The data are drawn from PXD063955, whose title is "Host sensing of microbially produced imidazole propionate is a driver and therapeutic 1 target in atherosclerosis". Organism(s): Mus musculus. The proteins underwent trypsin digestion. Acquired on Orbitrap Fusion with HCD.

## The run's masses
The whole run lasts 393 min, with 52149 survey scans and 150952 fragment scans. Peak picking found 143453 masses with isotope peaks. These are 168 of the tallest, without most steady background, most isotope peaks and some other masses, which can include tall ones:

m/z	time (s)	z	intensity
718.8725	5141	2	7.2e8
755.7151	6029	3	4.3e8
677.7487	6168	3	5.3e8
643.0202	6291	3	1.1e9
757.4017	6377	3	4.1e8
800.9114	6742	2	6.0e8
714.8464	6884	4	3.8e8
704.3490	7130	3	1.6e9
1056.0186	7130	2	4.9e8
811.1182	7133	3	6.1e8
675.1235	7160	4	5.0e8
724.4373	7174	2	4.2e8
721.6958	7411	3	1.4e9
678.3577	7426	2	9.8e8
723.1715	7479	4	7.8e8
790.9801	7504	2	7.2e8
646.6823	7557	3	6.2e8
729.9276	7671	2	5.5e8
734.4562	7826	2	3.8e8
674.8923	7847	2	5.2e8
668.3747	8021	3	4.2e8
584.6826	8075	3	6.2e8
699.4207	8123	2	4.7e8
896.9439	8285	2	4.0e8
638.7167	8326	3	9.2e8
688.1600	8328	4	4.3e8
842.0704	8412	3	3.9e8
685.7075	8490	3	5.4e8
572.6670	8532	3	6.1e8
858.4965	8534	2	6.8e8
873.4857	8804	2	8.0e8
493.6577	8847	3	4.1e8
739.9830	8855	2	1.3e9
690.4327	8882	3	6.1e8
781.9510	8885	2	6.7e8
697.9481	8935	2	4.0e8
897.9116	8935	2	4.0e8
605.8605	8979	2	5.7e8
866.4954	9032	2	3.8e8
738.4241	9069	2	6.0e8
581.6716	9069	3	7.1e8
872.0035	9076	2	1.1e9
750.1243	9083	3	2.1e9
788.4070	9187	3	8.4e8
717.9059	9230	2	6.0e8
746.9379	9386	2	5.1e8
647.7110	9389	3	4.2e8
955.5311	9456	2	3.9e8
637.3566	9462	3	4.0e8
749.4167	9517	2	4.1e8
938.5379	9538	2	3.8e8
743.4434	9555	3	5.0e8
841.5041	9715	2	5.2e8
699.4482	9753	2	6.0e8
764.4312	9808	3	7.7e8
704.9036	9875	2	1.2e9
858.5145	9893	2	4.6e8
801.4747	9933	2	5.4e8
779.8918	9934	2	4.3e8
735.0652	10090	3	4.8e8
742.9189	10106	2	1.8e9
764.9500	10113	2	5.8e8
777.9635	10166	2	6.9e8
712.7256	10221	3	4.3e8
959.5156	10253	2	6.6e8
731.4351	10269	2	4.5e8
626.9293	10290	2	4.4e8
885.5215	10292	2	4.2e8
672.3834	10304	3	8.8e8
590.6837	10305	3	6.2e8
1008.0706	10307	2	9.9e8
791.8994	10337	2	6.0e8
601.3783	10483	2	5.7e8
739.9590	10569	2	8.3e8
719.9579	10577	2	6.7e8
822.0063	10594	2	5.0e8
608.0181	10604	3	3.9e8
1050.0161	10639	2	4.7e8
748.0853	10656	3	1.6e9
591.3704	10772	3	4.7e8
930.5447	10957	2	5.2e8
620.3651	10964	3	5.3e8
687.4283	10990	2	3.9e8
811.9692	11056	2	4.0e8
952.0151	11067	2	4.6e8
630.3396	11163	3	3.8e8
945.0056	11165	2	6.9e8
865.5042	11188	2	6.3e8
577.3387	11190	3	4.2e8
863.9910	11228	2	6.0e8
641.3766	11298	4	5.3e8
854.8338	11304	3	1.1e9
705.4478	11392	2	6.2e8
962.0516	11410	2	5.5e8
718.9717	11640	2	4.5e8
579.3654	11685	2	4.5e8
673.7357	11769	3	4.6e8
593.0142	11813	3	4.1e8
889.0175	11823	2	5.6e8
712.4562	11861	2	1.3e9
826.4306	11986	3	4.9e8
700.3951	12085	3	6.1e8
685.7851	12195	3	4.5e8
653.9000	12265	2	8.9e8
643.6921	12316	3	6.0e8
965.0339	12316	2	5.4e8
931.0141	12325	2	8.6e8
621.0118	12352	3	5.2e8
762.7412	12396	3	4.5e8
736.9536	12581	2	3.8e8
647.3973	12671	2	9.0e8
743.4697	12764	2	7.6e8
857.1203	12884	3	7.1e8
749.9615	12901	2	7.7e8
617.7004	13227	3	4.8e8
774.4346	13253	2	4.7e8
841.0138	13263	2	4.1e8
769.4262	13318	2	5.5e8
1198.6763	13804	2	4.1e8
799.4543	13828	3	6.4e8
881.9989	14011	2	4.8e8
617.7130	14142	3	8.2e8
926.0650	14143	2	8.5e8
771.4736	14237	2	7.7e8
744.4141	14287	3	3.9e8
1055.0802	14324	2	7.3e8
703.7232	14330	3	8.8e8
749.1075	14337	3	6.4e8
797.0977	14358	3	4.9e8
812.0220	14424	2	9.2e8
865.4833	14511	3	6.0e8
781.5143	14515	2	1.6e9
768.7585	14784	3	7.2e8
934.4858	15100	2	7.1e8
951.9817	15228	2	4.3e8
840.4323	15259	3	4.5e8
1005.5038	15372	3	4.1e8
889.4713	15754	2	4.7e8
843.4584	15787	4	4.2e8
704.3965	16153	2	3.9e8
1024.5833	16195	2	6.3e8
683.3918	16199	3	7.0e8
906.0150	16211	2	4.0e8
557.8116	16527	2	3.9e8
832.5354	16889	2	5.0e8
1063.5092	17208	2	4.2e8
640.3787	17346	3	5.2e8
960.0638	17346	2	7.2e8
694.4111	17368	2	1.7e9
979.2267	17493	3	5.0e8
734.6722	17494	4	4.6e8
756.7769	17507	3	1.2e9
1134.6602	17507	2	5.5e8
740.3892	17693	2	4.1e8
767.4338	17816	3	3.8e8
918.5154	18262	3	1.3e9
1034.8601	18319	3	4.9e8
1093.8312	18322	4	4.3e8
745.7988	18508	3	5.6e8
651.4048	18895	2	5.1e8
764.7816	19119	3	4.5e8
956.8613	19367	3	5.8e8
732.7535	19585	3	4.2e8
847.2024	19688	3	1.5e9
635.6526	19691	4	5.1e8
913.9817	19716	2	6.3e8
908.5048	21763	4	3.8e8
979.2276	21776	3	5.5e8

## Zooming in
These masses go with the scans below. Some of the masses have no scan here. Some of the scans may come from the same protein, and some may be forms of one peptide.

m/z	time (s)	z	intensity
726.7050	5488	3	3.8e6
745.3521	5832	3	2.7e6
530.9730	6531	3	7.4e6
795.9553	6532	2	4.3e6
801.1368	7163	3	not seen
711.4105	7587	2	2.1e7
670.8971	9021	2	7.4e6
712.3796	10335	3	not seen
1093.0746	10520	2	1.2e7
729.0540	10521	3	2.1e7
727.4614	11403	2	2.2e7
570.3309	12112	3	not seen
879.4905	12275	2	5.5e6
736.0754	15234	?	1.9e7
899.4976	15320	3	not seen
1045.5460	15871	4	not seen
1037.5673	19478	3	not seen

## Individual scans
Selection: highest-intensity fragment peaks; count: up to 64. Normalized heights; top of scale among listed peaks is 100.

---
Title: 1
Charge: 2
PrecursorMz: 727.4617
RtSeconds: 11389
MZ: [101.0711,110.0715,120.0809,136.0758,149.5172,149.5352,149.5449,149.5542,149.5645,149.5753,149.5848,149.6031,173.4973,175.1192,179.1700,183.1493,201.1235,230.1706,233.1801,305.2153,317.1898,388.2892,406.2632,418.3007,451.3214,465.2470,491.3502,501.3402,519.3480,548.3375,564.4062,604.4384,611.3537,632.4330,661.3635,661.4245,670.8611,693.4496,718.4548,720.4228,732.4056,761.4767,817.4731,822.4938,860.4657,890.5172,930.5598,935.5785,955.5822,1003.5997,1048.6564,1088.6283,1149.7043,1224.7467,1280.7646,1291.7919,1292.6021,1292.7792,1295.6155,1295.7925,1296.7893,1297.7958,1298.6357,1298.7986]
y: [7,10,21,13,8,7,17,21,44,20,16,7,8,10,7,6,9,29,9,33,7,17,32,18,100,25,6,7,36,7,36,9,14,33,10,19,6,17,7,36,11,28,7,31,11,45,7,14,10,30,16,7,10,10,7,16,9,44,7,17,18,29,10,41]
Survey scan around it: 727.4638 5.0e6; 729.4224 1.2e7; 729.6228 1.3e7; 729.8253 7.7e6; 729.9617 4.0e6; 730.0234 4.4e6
Best candidate: [TMTpro]-TLIEELK[TMTpro] (prob. 50%) / [TMTpro]-TLLEEIK[TMTpro] (prob. 50%)
The sequence fits with Ile and with Leu.
Protein: Cyclic AMP-responsive element-binding protein 1 (Creb1, Q01147) (or a close relative)
Annotation (best match):
mz,ion
451.3214,y1
564.4062,y2
693.4496,y3
822.4938,y4
935.5785,y5
1048.6564,y6
406.2632,b1
519.3480,b2
632.4330,b3
761.4767,b4
890.5172,b5
1003.5997,b6
501.3402,b2-H2O
491.3502,a2
604.4384,a3
718.4548,p-H2O^2+
305.2153,intact tag

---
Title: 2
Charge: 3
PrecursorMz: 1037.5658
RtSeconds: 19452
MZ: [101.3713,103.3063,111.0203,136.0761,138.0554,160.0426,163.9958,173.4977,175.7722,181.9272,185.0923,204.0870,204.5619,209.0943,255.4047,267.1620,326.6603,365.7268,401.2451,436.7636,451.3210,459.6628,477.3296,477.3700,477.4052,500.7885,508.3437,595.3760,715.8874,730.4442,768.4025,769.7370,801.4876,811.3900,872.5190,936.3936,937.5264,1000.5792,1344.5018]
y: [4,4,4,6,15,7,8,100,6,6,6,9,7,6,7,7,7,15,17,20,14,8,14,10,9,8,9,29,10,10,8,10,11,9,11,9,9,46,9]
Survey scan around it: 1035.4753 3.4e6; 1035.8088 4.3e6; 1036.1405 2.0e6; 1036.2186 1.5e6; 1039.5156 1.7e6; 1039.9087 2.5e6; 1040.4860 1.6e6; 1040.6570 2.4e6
Best candidate: [TMTpro]-SPQLAAQPSTYLAVAEELENVSGK[TMTpro] (prob. 90%)
Protein: Retinol dehydrogenase 13 (Rdh13, Q8CEE7)
Annotation:
mz,ion
451.3210,y1
508.3437,y2
595.3760,y3
937.5264,y6
730.4442,b4
801.4876,b5
872.5190,b6
1000.5792,b7
136.0761,immonium Y

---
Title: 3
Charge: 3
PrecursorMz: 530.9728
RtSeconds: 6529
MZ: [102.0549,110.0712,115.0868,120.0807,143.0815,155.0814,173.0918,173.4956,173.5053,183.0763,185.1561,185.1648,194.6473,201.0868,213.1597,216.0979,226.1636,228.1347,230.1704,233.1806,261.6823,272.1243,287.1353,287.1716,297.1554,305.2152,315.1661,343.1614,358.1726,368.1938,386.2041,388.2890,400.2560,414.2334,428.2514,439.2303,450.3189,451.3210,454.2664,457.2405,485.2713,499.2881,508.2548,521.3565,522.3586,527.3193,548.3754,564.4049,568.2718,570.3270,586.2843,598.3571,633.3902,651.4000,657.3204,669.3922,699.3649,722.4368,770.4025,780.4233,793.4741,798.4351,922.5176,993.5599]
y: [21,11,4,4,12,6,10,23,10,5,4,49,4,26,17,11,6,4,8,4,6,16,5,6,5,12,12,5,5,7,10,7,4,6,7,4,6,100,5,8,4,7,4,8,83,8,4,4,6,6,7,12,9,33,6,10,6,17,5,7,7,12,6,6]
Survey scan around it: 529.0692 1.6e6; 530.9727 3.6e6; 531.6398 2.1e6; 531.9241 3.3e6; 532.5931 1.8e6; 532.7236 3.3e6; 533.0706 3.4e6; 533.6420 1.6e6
Best candidate: [TMTpro]-DFLIEAM[Oxidation]K[TMTpro] (prob. 90%)
Protein: Kelch-like protein 3 (Klhl3, E0CZ16)
Annotation:
mz,ion
451.3210,y1
226.1636,y1^2+
598.3571,y2
669.3922,y3
798.4351,y4
793.4741,b4
922.5176,b5
993.5599,b6
780.4233,y4-H2O
102.0549,immonium E
120.0807,immonium F
305.2152,intact tag

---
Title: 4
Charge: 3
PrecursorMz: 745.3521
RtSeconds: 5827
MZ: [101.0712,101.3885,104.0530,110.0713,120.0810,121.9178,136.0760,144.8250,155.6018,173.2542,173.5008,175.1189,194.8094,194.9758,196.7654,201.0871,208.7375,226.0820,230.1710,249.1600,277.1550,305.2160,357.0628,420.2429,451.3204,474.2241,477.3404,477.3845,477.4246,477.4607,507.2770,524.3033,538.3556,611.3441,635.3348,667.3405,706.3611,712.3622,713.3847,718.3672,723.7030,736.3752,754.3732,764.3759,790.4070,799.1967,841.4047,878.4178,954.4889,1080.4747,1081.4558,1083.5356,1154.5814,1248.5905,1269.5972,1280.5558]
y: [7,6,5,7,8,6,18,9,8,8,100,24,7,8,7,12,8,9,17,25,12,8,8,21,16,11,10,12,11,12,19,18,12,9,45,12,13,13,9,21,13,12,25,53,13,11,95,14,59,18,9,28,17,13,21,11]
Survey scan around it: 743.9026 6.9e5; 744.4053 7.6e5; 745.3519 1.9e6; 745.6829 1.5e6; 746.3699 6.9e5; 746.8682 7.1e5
Best candidate: [TMTpro]-DSQENSDAELSSSEYIR (prob. 99%)
Protein: Chromosome alignment-maintaining phosphoprotein 1 (Champ1, Q8K327)
Annotation:
mz,ion
175.1189,y1
667.3405,y5
754.3732,y6
841.4047,y7
954.4889,y8
1083.5356,y9
1269.5972,y11
420.2429,b1
507.2770,b2
635.3348,b3
764.3759,b4
878.4178,b5
1080.4747,b7
1280.5558,b9
736.3752,a4
201.0871,internal AE
249.1600,internal YI-CO
277.1550,internal YI
101.0712,immonium Q
136.0760,immonium Y
305.2160,intact tag

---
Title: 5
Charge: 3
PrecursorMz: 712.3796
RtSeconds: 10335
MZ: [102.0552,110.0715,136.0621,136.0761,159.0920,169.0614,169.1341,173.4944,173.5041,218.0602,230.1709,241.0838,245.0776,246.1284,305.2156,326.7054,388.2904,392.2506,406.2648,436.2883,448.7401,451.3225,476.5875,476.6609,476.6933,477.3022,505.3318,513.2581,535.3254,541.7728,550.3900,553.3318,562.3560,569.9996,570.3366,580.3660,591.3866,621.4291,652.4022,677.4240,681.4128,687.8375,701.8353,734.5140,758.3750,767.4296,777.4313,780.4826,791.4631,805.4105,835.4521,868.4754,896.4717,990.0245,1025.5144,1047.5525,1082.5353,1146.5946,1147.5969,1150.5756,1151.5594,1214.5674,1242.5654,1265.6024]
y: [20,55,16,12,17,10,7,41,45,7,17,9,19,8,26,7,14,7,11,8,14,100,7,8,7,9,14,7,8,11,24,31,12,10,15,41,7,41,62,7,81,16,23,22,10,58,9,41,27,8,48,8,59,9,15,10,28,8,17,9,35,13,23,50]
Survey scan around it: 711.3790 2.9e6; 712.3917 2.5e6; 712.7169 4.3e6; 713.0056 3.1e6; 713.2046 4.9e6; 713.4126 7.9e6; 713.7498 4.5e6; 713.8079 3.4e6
Best candidate: [TMTpro]-TFVDEEGC[Carbamidomethyl]IVTEK[TMTpro] (prob. 99%)
Protein: DNA polymerase delta subunit 3 (Pold3, Q9EQ28)
Annotation:
mz,ion
451.3225,y1
580.3660,y2
681.4128,y3
780.4826,y4
406.2648,b1
553.3318,b2
652.4022,b3
767.4296,b4
896.4717,b5
1025.5144,b6
1082.5353,b7
1242.5654,b8
562.3560,y2-H2O
535.3254,b2-H2O
868.4754,a5
1214.5674,a8
218.0602,internal GC[Carbamidomethyl]
245.0776,internal DE
102.0552,immonium E
305.2156,intact tag
Looks chimeric with: [TMTpro]-SLTNDWEDHLAVK[TMTpro] [z=3] - b2 505.3318, y2 550.3900, y3 621.4291, y4 734.5140, b5 835.4521, b7 1150.5756, b8 1265.6024

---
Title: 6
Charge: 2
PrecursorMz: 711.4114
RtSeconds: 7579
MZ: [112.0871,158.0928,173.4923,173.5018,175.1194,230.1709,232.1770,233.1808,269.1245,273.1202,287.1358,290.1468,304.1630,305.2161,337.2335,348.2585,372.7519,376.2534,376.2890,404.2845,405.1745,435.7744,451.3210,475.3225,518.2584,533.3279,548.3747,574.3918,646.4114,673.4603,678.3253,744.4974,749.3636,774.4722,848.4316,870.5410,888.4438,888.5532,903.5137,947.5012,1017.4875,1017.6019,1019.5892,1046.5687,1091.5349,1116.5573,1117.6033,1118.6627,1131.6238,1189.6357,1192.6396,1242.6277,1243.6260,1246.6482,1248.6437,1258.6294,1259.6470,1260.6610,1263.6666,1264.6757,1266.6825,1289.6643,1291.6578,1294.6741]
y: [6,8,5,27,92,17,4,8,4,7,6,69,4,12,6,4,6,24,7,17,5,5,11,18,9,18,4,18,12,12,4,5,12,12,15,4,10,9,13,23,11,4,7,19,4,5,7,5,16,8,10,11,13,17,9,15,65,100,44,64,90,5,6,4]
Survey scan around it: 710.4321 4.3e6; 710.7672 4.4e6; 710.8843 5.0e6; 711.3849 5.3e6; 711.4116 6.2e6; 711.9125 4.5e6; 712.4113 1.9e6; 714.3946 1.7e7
Best candidate: [TMTpro]-GLVPSNFVER (prob. 98%)
Protein: Peripheral-type benzodiazepine receptor-associated protein 1 (Tspoap1, Q7TNF8)
Annotation:
mz,ion
175.1194,y1
304.1630,y2
848.4316,y7
947.5012,y8
475.3225,b2
574.3918,b3
1019.5892,b7
1118.6627,b8
158.0928,y1-NH3
287.1358,y2-NH3
112.0871,immonium R-NH3
305.2161,intact tag

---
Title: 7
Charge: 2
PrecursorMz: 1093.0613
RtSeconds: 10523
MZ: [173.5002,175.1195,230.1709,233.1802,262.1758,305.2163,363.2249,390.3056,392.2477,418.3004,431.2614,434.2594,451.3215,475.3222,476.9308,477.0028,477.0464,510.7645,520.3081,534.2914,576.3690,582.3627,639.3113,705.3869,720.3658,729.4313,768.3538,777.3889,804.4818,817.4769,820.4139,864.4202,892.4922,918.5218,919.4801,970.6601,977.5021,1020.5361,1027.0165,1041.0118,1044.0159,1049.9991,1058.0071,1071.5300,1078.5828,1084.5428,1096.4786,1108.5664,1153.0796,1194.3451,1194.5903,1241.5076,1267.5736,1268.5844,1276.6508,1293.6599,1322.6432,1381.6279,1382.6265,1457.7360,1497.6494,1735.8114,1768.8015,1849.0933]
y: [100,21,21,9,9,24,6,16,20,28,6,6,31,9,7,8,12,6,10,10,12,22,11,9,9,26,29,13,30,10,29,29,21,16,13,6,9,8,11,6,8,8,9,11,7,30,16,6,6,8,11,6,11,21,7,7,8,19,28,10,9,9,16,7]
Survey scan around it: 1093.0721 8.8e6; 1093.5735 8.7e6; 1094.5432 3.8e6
Best candidate: [TMTpro]-LGTLDNPSSLDETAYER (prob. 90%)
Protein: Frataxin, mitochondrial (Fxn, O35943)
Annotation:
mz,ion
175.1195,y1
639.3113,y5
768.3538,y6
1267.5736,y11
1381.6279,y12
418.3004,b1
475.3222,b2
576.3690,b3
804.4818,b5
918.5218,b6
390.3056,a1
1084.5428,p-NH3^2+
305.2163,intact tag
1382.6265,y12 13C

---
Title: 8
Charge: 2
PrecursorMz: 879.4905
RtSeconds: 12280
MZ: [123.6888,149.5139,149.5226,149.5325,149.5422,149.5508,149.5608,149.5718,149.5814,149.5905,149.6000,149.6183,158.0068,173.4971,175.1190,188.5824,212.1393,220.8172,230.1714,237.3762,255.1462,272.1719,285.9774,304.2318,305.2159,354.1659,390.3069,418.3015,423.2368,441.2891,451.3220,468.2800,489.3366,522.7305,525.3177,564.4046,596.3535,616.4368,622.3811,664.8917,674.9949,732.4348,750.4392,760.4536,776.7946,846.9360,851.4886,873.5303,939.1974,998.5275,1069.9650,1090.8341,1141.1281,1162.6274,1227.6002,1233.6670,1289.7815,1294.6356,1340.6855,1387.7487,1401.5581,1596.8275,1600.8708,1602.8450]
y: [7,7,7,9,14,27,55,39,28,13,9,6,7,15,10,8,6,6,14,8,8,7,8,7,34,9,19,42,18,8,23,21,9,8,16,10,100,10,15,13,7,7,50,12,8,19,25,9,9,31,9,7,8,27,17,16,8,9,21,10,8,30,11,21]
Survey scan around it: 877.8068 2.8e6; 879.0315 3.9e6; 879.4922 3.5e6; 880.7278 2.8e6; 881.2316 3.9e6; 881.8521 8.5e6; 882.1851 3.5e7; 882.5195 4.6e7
Best candidate: [TMTpro]-ILNDLSSDAPGVPR (prob. 99%)
Protein: Cyclic AMP-responsive element-binding protein 1 (Creb1, Q01147)
Annotation:
mz,ion
175.1190,y1
272.1719,y2
525.3177,y5
596.3535,y6
998.5275,y10
1227.6002,y12
1340.6855,y13
418.3015,b1
760.4536,b4
873.5303,b5
1162.6274,b8
1233.6670,b9
1387.7487,b11
255.1462,y2-NH3
390.3069,a1
305.2159,intact tag

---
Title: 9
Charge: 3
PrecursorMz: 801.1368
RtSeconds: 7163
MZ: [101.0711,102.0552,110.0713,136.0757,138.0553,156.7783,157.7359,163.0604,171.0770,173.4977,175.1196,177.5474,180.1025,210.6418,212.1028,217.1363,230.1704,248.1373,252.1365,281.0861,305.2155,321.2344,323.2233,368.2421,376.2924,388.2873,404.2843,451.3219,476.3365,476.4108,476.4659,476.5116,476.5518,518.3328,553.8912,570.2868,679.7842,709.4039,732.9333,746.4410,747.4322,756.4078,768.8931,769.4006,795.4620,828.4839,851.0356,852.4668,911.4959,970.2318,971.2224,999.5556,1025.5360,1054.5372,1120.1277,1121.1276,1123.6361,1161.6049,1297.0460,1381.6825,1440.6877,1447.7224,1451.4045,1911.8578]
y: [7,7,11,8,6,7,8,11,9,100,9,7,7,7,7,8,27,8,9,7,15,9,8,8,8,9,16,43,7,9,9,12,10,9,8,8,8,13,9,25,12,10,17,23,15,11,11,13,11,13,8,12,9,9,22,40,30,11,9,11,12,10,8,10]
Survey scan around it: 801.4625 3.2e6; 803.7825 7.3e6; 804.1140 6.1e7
Best candidate: [TMTpro]-VNLDSEQAVK[TMTpro]EEK[TMTpro] (prob. 90%)
Protein: DNA polymerase delta subunit 3 (Pold3, Q9EQ28)
Annotation:
mz,ion
451.3219,y1
709.4039,y3
828.4839,y9^2+
999.5556,y12^2+
404.2843,b1
518.3328,b2
746.4410,b4
1161.6049,b8
911.4959,b11^2+
376.2924,a1
795.4620,p-NH3^3+
101.0711,immonium Q
102.0552,immonium E
305.2155,intact tag

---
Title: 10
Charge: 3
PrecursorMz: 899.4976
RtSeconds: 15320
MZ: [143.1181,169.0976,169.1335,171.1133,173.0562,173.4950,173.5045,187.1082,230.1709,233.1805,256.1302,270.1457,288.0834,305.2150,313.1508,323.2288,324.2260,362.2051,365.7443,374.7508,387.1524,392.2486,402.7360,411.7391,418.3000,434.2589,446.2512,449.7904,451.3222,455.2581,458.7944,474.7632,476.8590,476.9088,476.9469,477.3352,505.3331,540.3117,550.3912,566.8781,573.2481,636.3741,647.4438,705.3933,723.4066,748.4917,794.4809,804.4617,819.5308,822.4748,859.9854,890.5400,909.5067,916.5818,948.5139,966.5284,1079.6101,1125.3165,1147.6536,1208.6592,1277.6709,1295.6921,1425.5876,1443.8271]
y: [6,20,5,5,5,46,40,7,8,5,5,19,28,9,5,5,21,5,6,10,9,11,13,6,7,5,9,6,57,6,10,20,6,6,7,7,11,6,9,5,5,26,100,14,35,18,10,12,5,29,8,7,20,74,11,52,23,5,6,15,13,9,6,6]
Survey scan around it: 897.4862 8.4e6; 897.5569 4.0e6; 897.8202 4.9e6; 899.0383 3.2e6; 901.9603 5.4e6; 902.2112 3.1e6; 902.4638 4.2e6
Best candidate: [TMTpro]-SLMSVSGIESVN[Deamidated]GDVPATPVK[TMTpro] (prob. 70%) / [TMTpro]-SLMSVSGIESVNGDVPATPVK[TMTpro] at M+1 (prob. 20%)
A deamidated peptide is hard to tell from a heavier isotope of the unmodified one.
Protein: RELT-like protein 1 (Rell1, Q8K2J7)
Annotation (best match):
mz,ion
451.3222,y1
550.3912,y2
647.4438,y3
324.2260,y3^2+
748.4917,y4
374.7508,y4^2+
819.5308,y5
916.5818,y6
458.7944,y6^2+
392.2486,b1
505.3331,b2
636.3741,b3
723.4066,b4
822.4748,b5
909.5067,b6
966.5284,b7
1079.6101,b8
1208.6592,b9
1295.6921,b10
365.7443,y4-H2O^2+
449.7904,y6-H2O^2+
705.3933,b4-H2O
804.4617,b5-H2O
948.5139,b7-H2O
1277.6709,b10-H2O
477.3352,a2
794.4809,a5
143.1181,internal GI-CO
169.0976,internal PA
171.1133,internal GI
173.0562,internal N[Deamidated]G
187.1082,internal SV
270.1457,internal PAT
288.0834,internal N[Deamidated]GD
387.1524,internal VN[Deamidated]GD
305.2150,intact tag

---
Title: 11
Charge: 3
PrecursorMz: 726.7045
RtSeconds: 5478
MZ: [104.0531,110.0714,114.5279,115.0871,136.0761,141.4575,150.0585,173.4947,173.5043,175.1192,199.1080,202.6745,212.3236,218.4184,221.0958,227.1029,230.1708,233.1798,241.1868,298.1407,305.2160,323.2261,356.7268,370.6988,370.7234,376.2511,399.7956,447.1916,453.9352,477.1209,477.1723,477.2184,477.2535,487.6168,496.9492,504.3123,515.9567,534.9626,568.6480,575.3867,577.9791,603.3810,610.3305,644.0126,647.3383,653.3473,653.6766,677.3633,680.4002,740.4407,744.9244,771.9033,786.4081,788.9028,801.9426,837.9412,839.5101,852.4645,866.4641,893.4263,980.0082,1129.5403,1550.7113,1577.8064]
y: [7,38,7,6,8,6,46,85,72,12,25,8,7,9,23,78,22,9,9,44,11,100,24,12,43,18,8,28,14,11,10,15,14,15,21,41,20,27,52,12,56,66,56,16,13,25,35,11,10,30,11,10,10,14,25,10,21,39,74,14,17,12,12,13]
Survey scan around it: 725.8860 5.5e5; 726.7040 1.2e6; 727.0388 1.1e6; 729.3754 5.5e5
Best candidate: not identified

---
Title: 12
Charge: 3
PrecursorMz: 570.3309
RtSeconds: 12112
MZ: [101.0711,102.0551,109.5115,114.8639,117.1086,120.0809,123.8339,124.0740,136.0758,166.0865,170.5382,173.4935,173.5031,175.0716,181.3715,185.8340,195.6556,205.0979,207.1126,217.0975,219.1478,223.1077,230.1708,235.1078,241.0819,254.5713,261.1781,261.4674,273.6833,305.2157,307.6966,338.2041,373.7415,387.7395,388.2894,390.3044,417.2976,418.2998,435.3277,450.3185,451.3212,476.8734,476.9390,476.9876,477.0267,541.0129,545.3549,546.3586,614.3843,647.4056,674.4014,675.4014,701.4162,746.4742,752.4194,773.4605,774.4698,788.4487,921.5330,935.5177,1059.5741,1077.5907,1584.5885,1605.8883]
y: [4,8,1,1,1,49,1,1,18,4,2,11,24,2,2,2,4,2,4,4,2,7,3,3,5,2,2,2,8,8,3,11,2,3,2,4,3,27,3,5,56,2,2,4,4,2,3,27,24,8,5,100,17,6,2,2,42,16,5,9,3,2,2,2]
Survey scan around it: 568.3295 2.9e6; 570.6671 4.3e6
Best candidate: [TMTpro]-IQEVFSSYK[TMTpro] (prob. 99%)
Protein: Protein farnesyltransferase subunit beta (Fntb, Q8K2I1)
Annotation:
mz,ion
451.3212,y1
614.3843,y2
307.6966,y2^2+
701.4162,y3
788.4487,y4
935.5177,y5
418.2998,b1
546.3586,b2
675.4014,b3
774.4698,b4
921.5330,b5
1077.5907,b7-H2O
390.3044,a1
647.4056,a3
746.4742,a4
175.0716,internal SS
207.1126,internal FS-CO
217.0975,internal FS-H2O
235.1078,internal FS
101.0711,immonium Q
102.0551,immonium E
120.0809,immonium F
136.0758,immonium Y
305.2157,intact tag

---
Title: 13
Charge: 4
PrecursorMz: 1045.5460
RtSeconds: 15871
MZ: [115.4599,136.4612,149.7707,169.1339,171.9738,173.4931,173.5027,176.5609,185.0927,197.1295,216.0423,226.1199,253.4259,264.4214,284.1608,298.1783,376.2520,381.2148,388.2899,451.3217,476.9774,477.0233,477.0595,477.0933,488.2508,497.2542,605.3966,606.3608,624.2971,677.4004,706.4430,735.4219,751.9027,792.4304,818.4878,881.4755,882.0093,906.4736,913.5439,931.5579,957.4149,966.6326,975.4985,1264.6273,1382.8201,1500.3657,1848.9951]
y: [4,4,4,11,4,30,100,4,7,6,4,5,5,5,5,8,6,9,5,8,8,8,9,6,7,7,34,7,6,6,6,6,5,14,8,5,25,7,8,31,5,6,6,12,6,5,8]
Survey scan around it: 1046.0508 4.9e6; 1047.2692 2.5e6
Best candidate: [TMTpro]-AMVADNSVGDIESPVTPSTPGSPPVSPGPLSPGATPGK[TMTpro] (prob. 90%)
Protein: RELT-like protein 1 (Rell1, Q8K2J7)
Annotation:
mz,ion
451.3217,y1
605.3966,y3
706.4430,y4
931.5579,y7
735.4219,y13^2+
882.0093,y16^2+
376.2520,b1
606.3608,b3
677.4004,b4
792.4304,b5
906.4736,b6
1264.6273,b10
913.5439,y7-H2O
975.4985,b7-H2O
226.1199,internal PGA
284.1608,internal SPV
298.1783,internal PVT
381.2148,internal SPPV

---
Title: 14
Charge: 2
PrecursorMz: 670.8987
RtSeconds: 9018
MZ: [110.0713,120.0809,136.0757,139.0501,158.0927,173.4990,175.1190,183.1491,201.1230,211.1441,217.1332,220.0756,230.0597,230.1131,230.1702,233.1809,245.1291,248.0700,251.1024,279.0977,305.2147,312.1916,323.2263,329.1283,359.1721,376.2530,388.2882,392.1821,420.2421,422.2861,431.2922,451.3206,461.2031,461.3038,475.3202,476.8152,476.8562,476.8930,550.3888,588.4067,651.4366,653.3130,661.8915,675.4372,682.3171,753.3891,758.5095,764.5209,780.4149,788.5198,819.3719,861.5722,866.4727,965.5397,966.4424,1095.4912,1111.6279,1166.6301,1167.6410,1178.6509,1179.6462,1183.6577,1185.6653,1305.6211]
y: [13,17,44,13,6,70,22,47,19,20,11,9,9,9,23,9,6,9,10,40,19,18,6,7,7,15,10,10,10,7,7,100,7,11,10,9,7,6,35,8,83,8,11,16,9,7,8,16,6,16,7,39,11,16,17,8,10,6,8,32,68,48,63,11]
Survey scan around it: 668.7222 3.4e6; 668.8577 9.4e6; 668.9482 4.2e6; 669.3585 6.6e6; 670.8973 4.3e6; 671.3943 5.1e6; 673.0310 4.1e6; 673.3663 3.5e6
Best candidate: [TMTpro]-AVLPASPEPR (prob. 50%)
Protein: Chromosome alignment-maintaining phosphoprotein 1 (Champ1, Q8K327), if the peptide is right
Annotation:
mz,ion
175.1190,y1
753.3891,y7
866.4727,y8
965.5397,y9
376.2530,b1
475.3202,b2
588.4067,b3
158.0927,y1-NH3
661.8915,p-H2O^2+
305.2147,intact tag

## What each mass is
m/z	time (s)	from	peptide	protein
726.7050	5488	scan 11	unknown	-
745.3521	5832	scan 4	[TMTpro]-DSQENSDAELSSSEYIR	Champ1
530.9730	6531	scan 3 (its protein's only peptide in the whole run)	[TMTpro]-DFLIEAM[Oxidation]K[TMTpro]	Klhl3 (rests on one peptide)
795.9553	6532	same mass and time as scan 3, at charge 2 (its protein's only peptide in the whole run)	[TMTpro]-DFLIEAM[Oxidation]K[TMTpro]	Klhl3 (rests on one peptide)
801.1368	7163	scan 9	[TMTpro]-VNLDSEQAVK[TMTpro]EEK[TMTpro]	Pold3
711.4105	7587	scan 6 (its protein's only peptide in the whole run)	[TMTpro]-GLVPSNFVER	Tspoap1 (rests on one peptide)
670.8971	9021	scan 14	[TMTpro]-AVLPASPEPR (uncertain)	Champ1, if the peptide is right
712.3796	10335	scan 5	[TMTpro]-TFVDEEGC[Carbamidomethyl]IVTEK[TMTpro]	Pold3
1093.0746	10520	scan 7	[TMTpro]-LGTLDNPSSLDETAYER	Fxn
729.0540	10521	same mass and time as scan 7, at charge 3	[TMTpro]-LGTLDNPSSLDETAYER	Fxn
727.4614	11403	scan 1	[TMTpro]-TLIEELK[TMTpro] (I or L uncertain)	Creb1 (or a close relative)
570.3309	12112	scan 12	[TMTpro]-IQEVFSSYK[TMTpro]	Fntb
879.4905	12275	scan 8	[TMTpro]-ILNDLSSDAPGVPR	Creb1
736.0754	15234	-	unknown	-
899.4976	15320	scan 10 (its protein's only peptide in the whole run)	[TMTpro]-SLMSVSGIESVN[Deamidated]GDVPATPVK[TMTpro] (uncertain)	Rell1 (rests on one peptide)
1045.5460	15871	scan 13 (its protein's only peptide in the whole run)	[TMTpro]-AMVADNSVGDIESPVTPSTPGSPPVSPGPLSPGATPGK[TMTpro]	Rell1 (rests on one peptide)
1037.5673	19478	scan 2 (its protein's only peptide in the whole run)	[TMTpro]-SPQLAAQPSTYLAVAEELENVSGK[TMTpro]	Rdh13 (rests on one peptide)

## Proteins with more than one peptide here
- Scans 1 and 8: 2 peptides of Cyclic AMP-responsive element-binding protein 1 (Creb1, Q01147). These scans cover residues 123-136 and 310-316 of its 327 residues. 1 of the peptides could also come from a close relative.
- Scans 5 and 9: 2 peptides of DNA polymerase delta subunit 3 (Pold3, Q9EQ28). These scans cover residues 247-259 and 387-399 of its 462 residues.
- Scans 10 and 13: 2 peptides of RELT-like protein 1 (Rell1, Q8K2J7). These scans cover residues 137-174 and 245-265 of its 272 residues.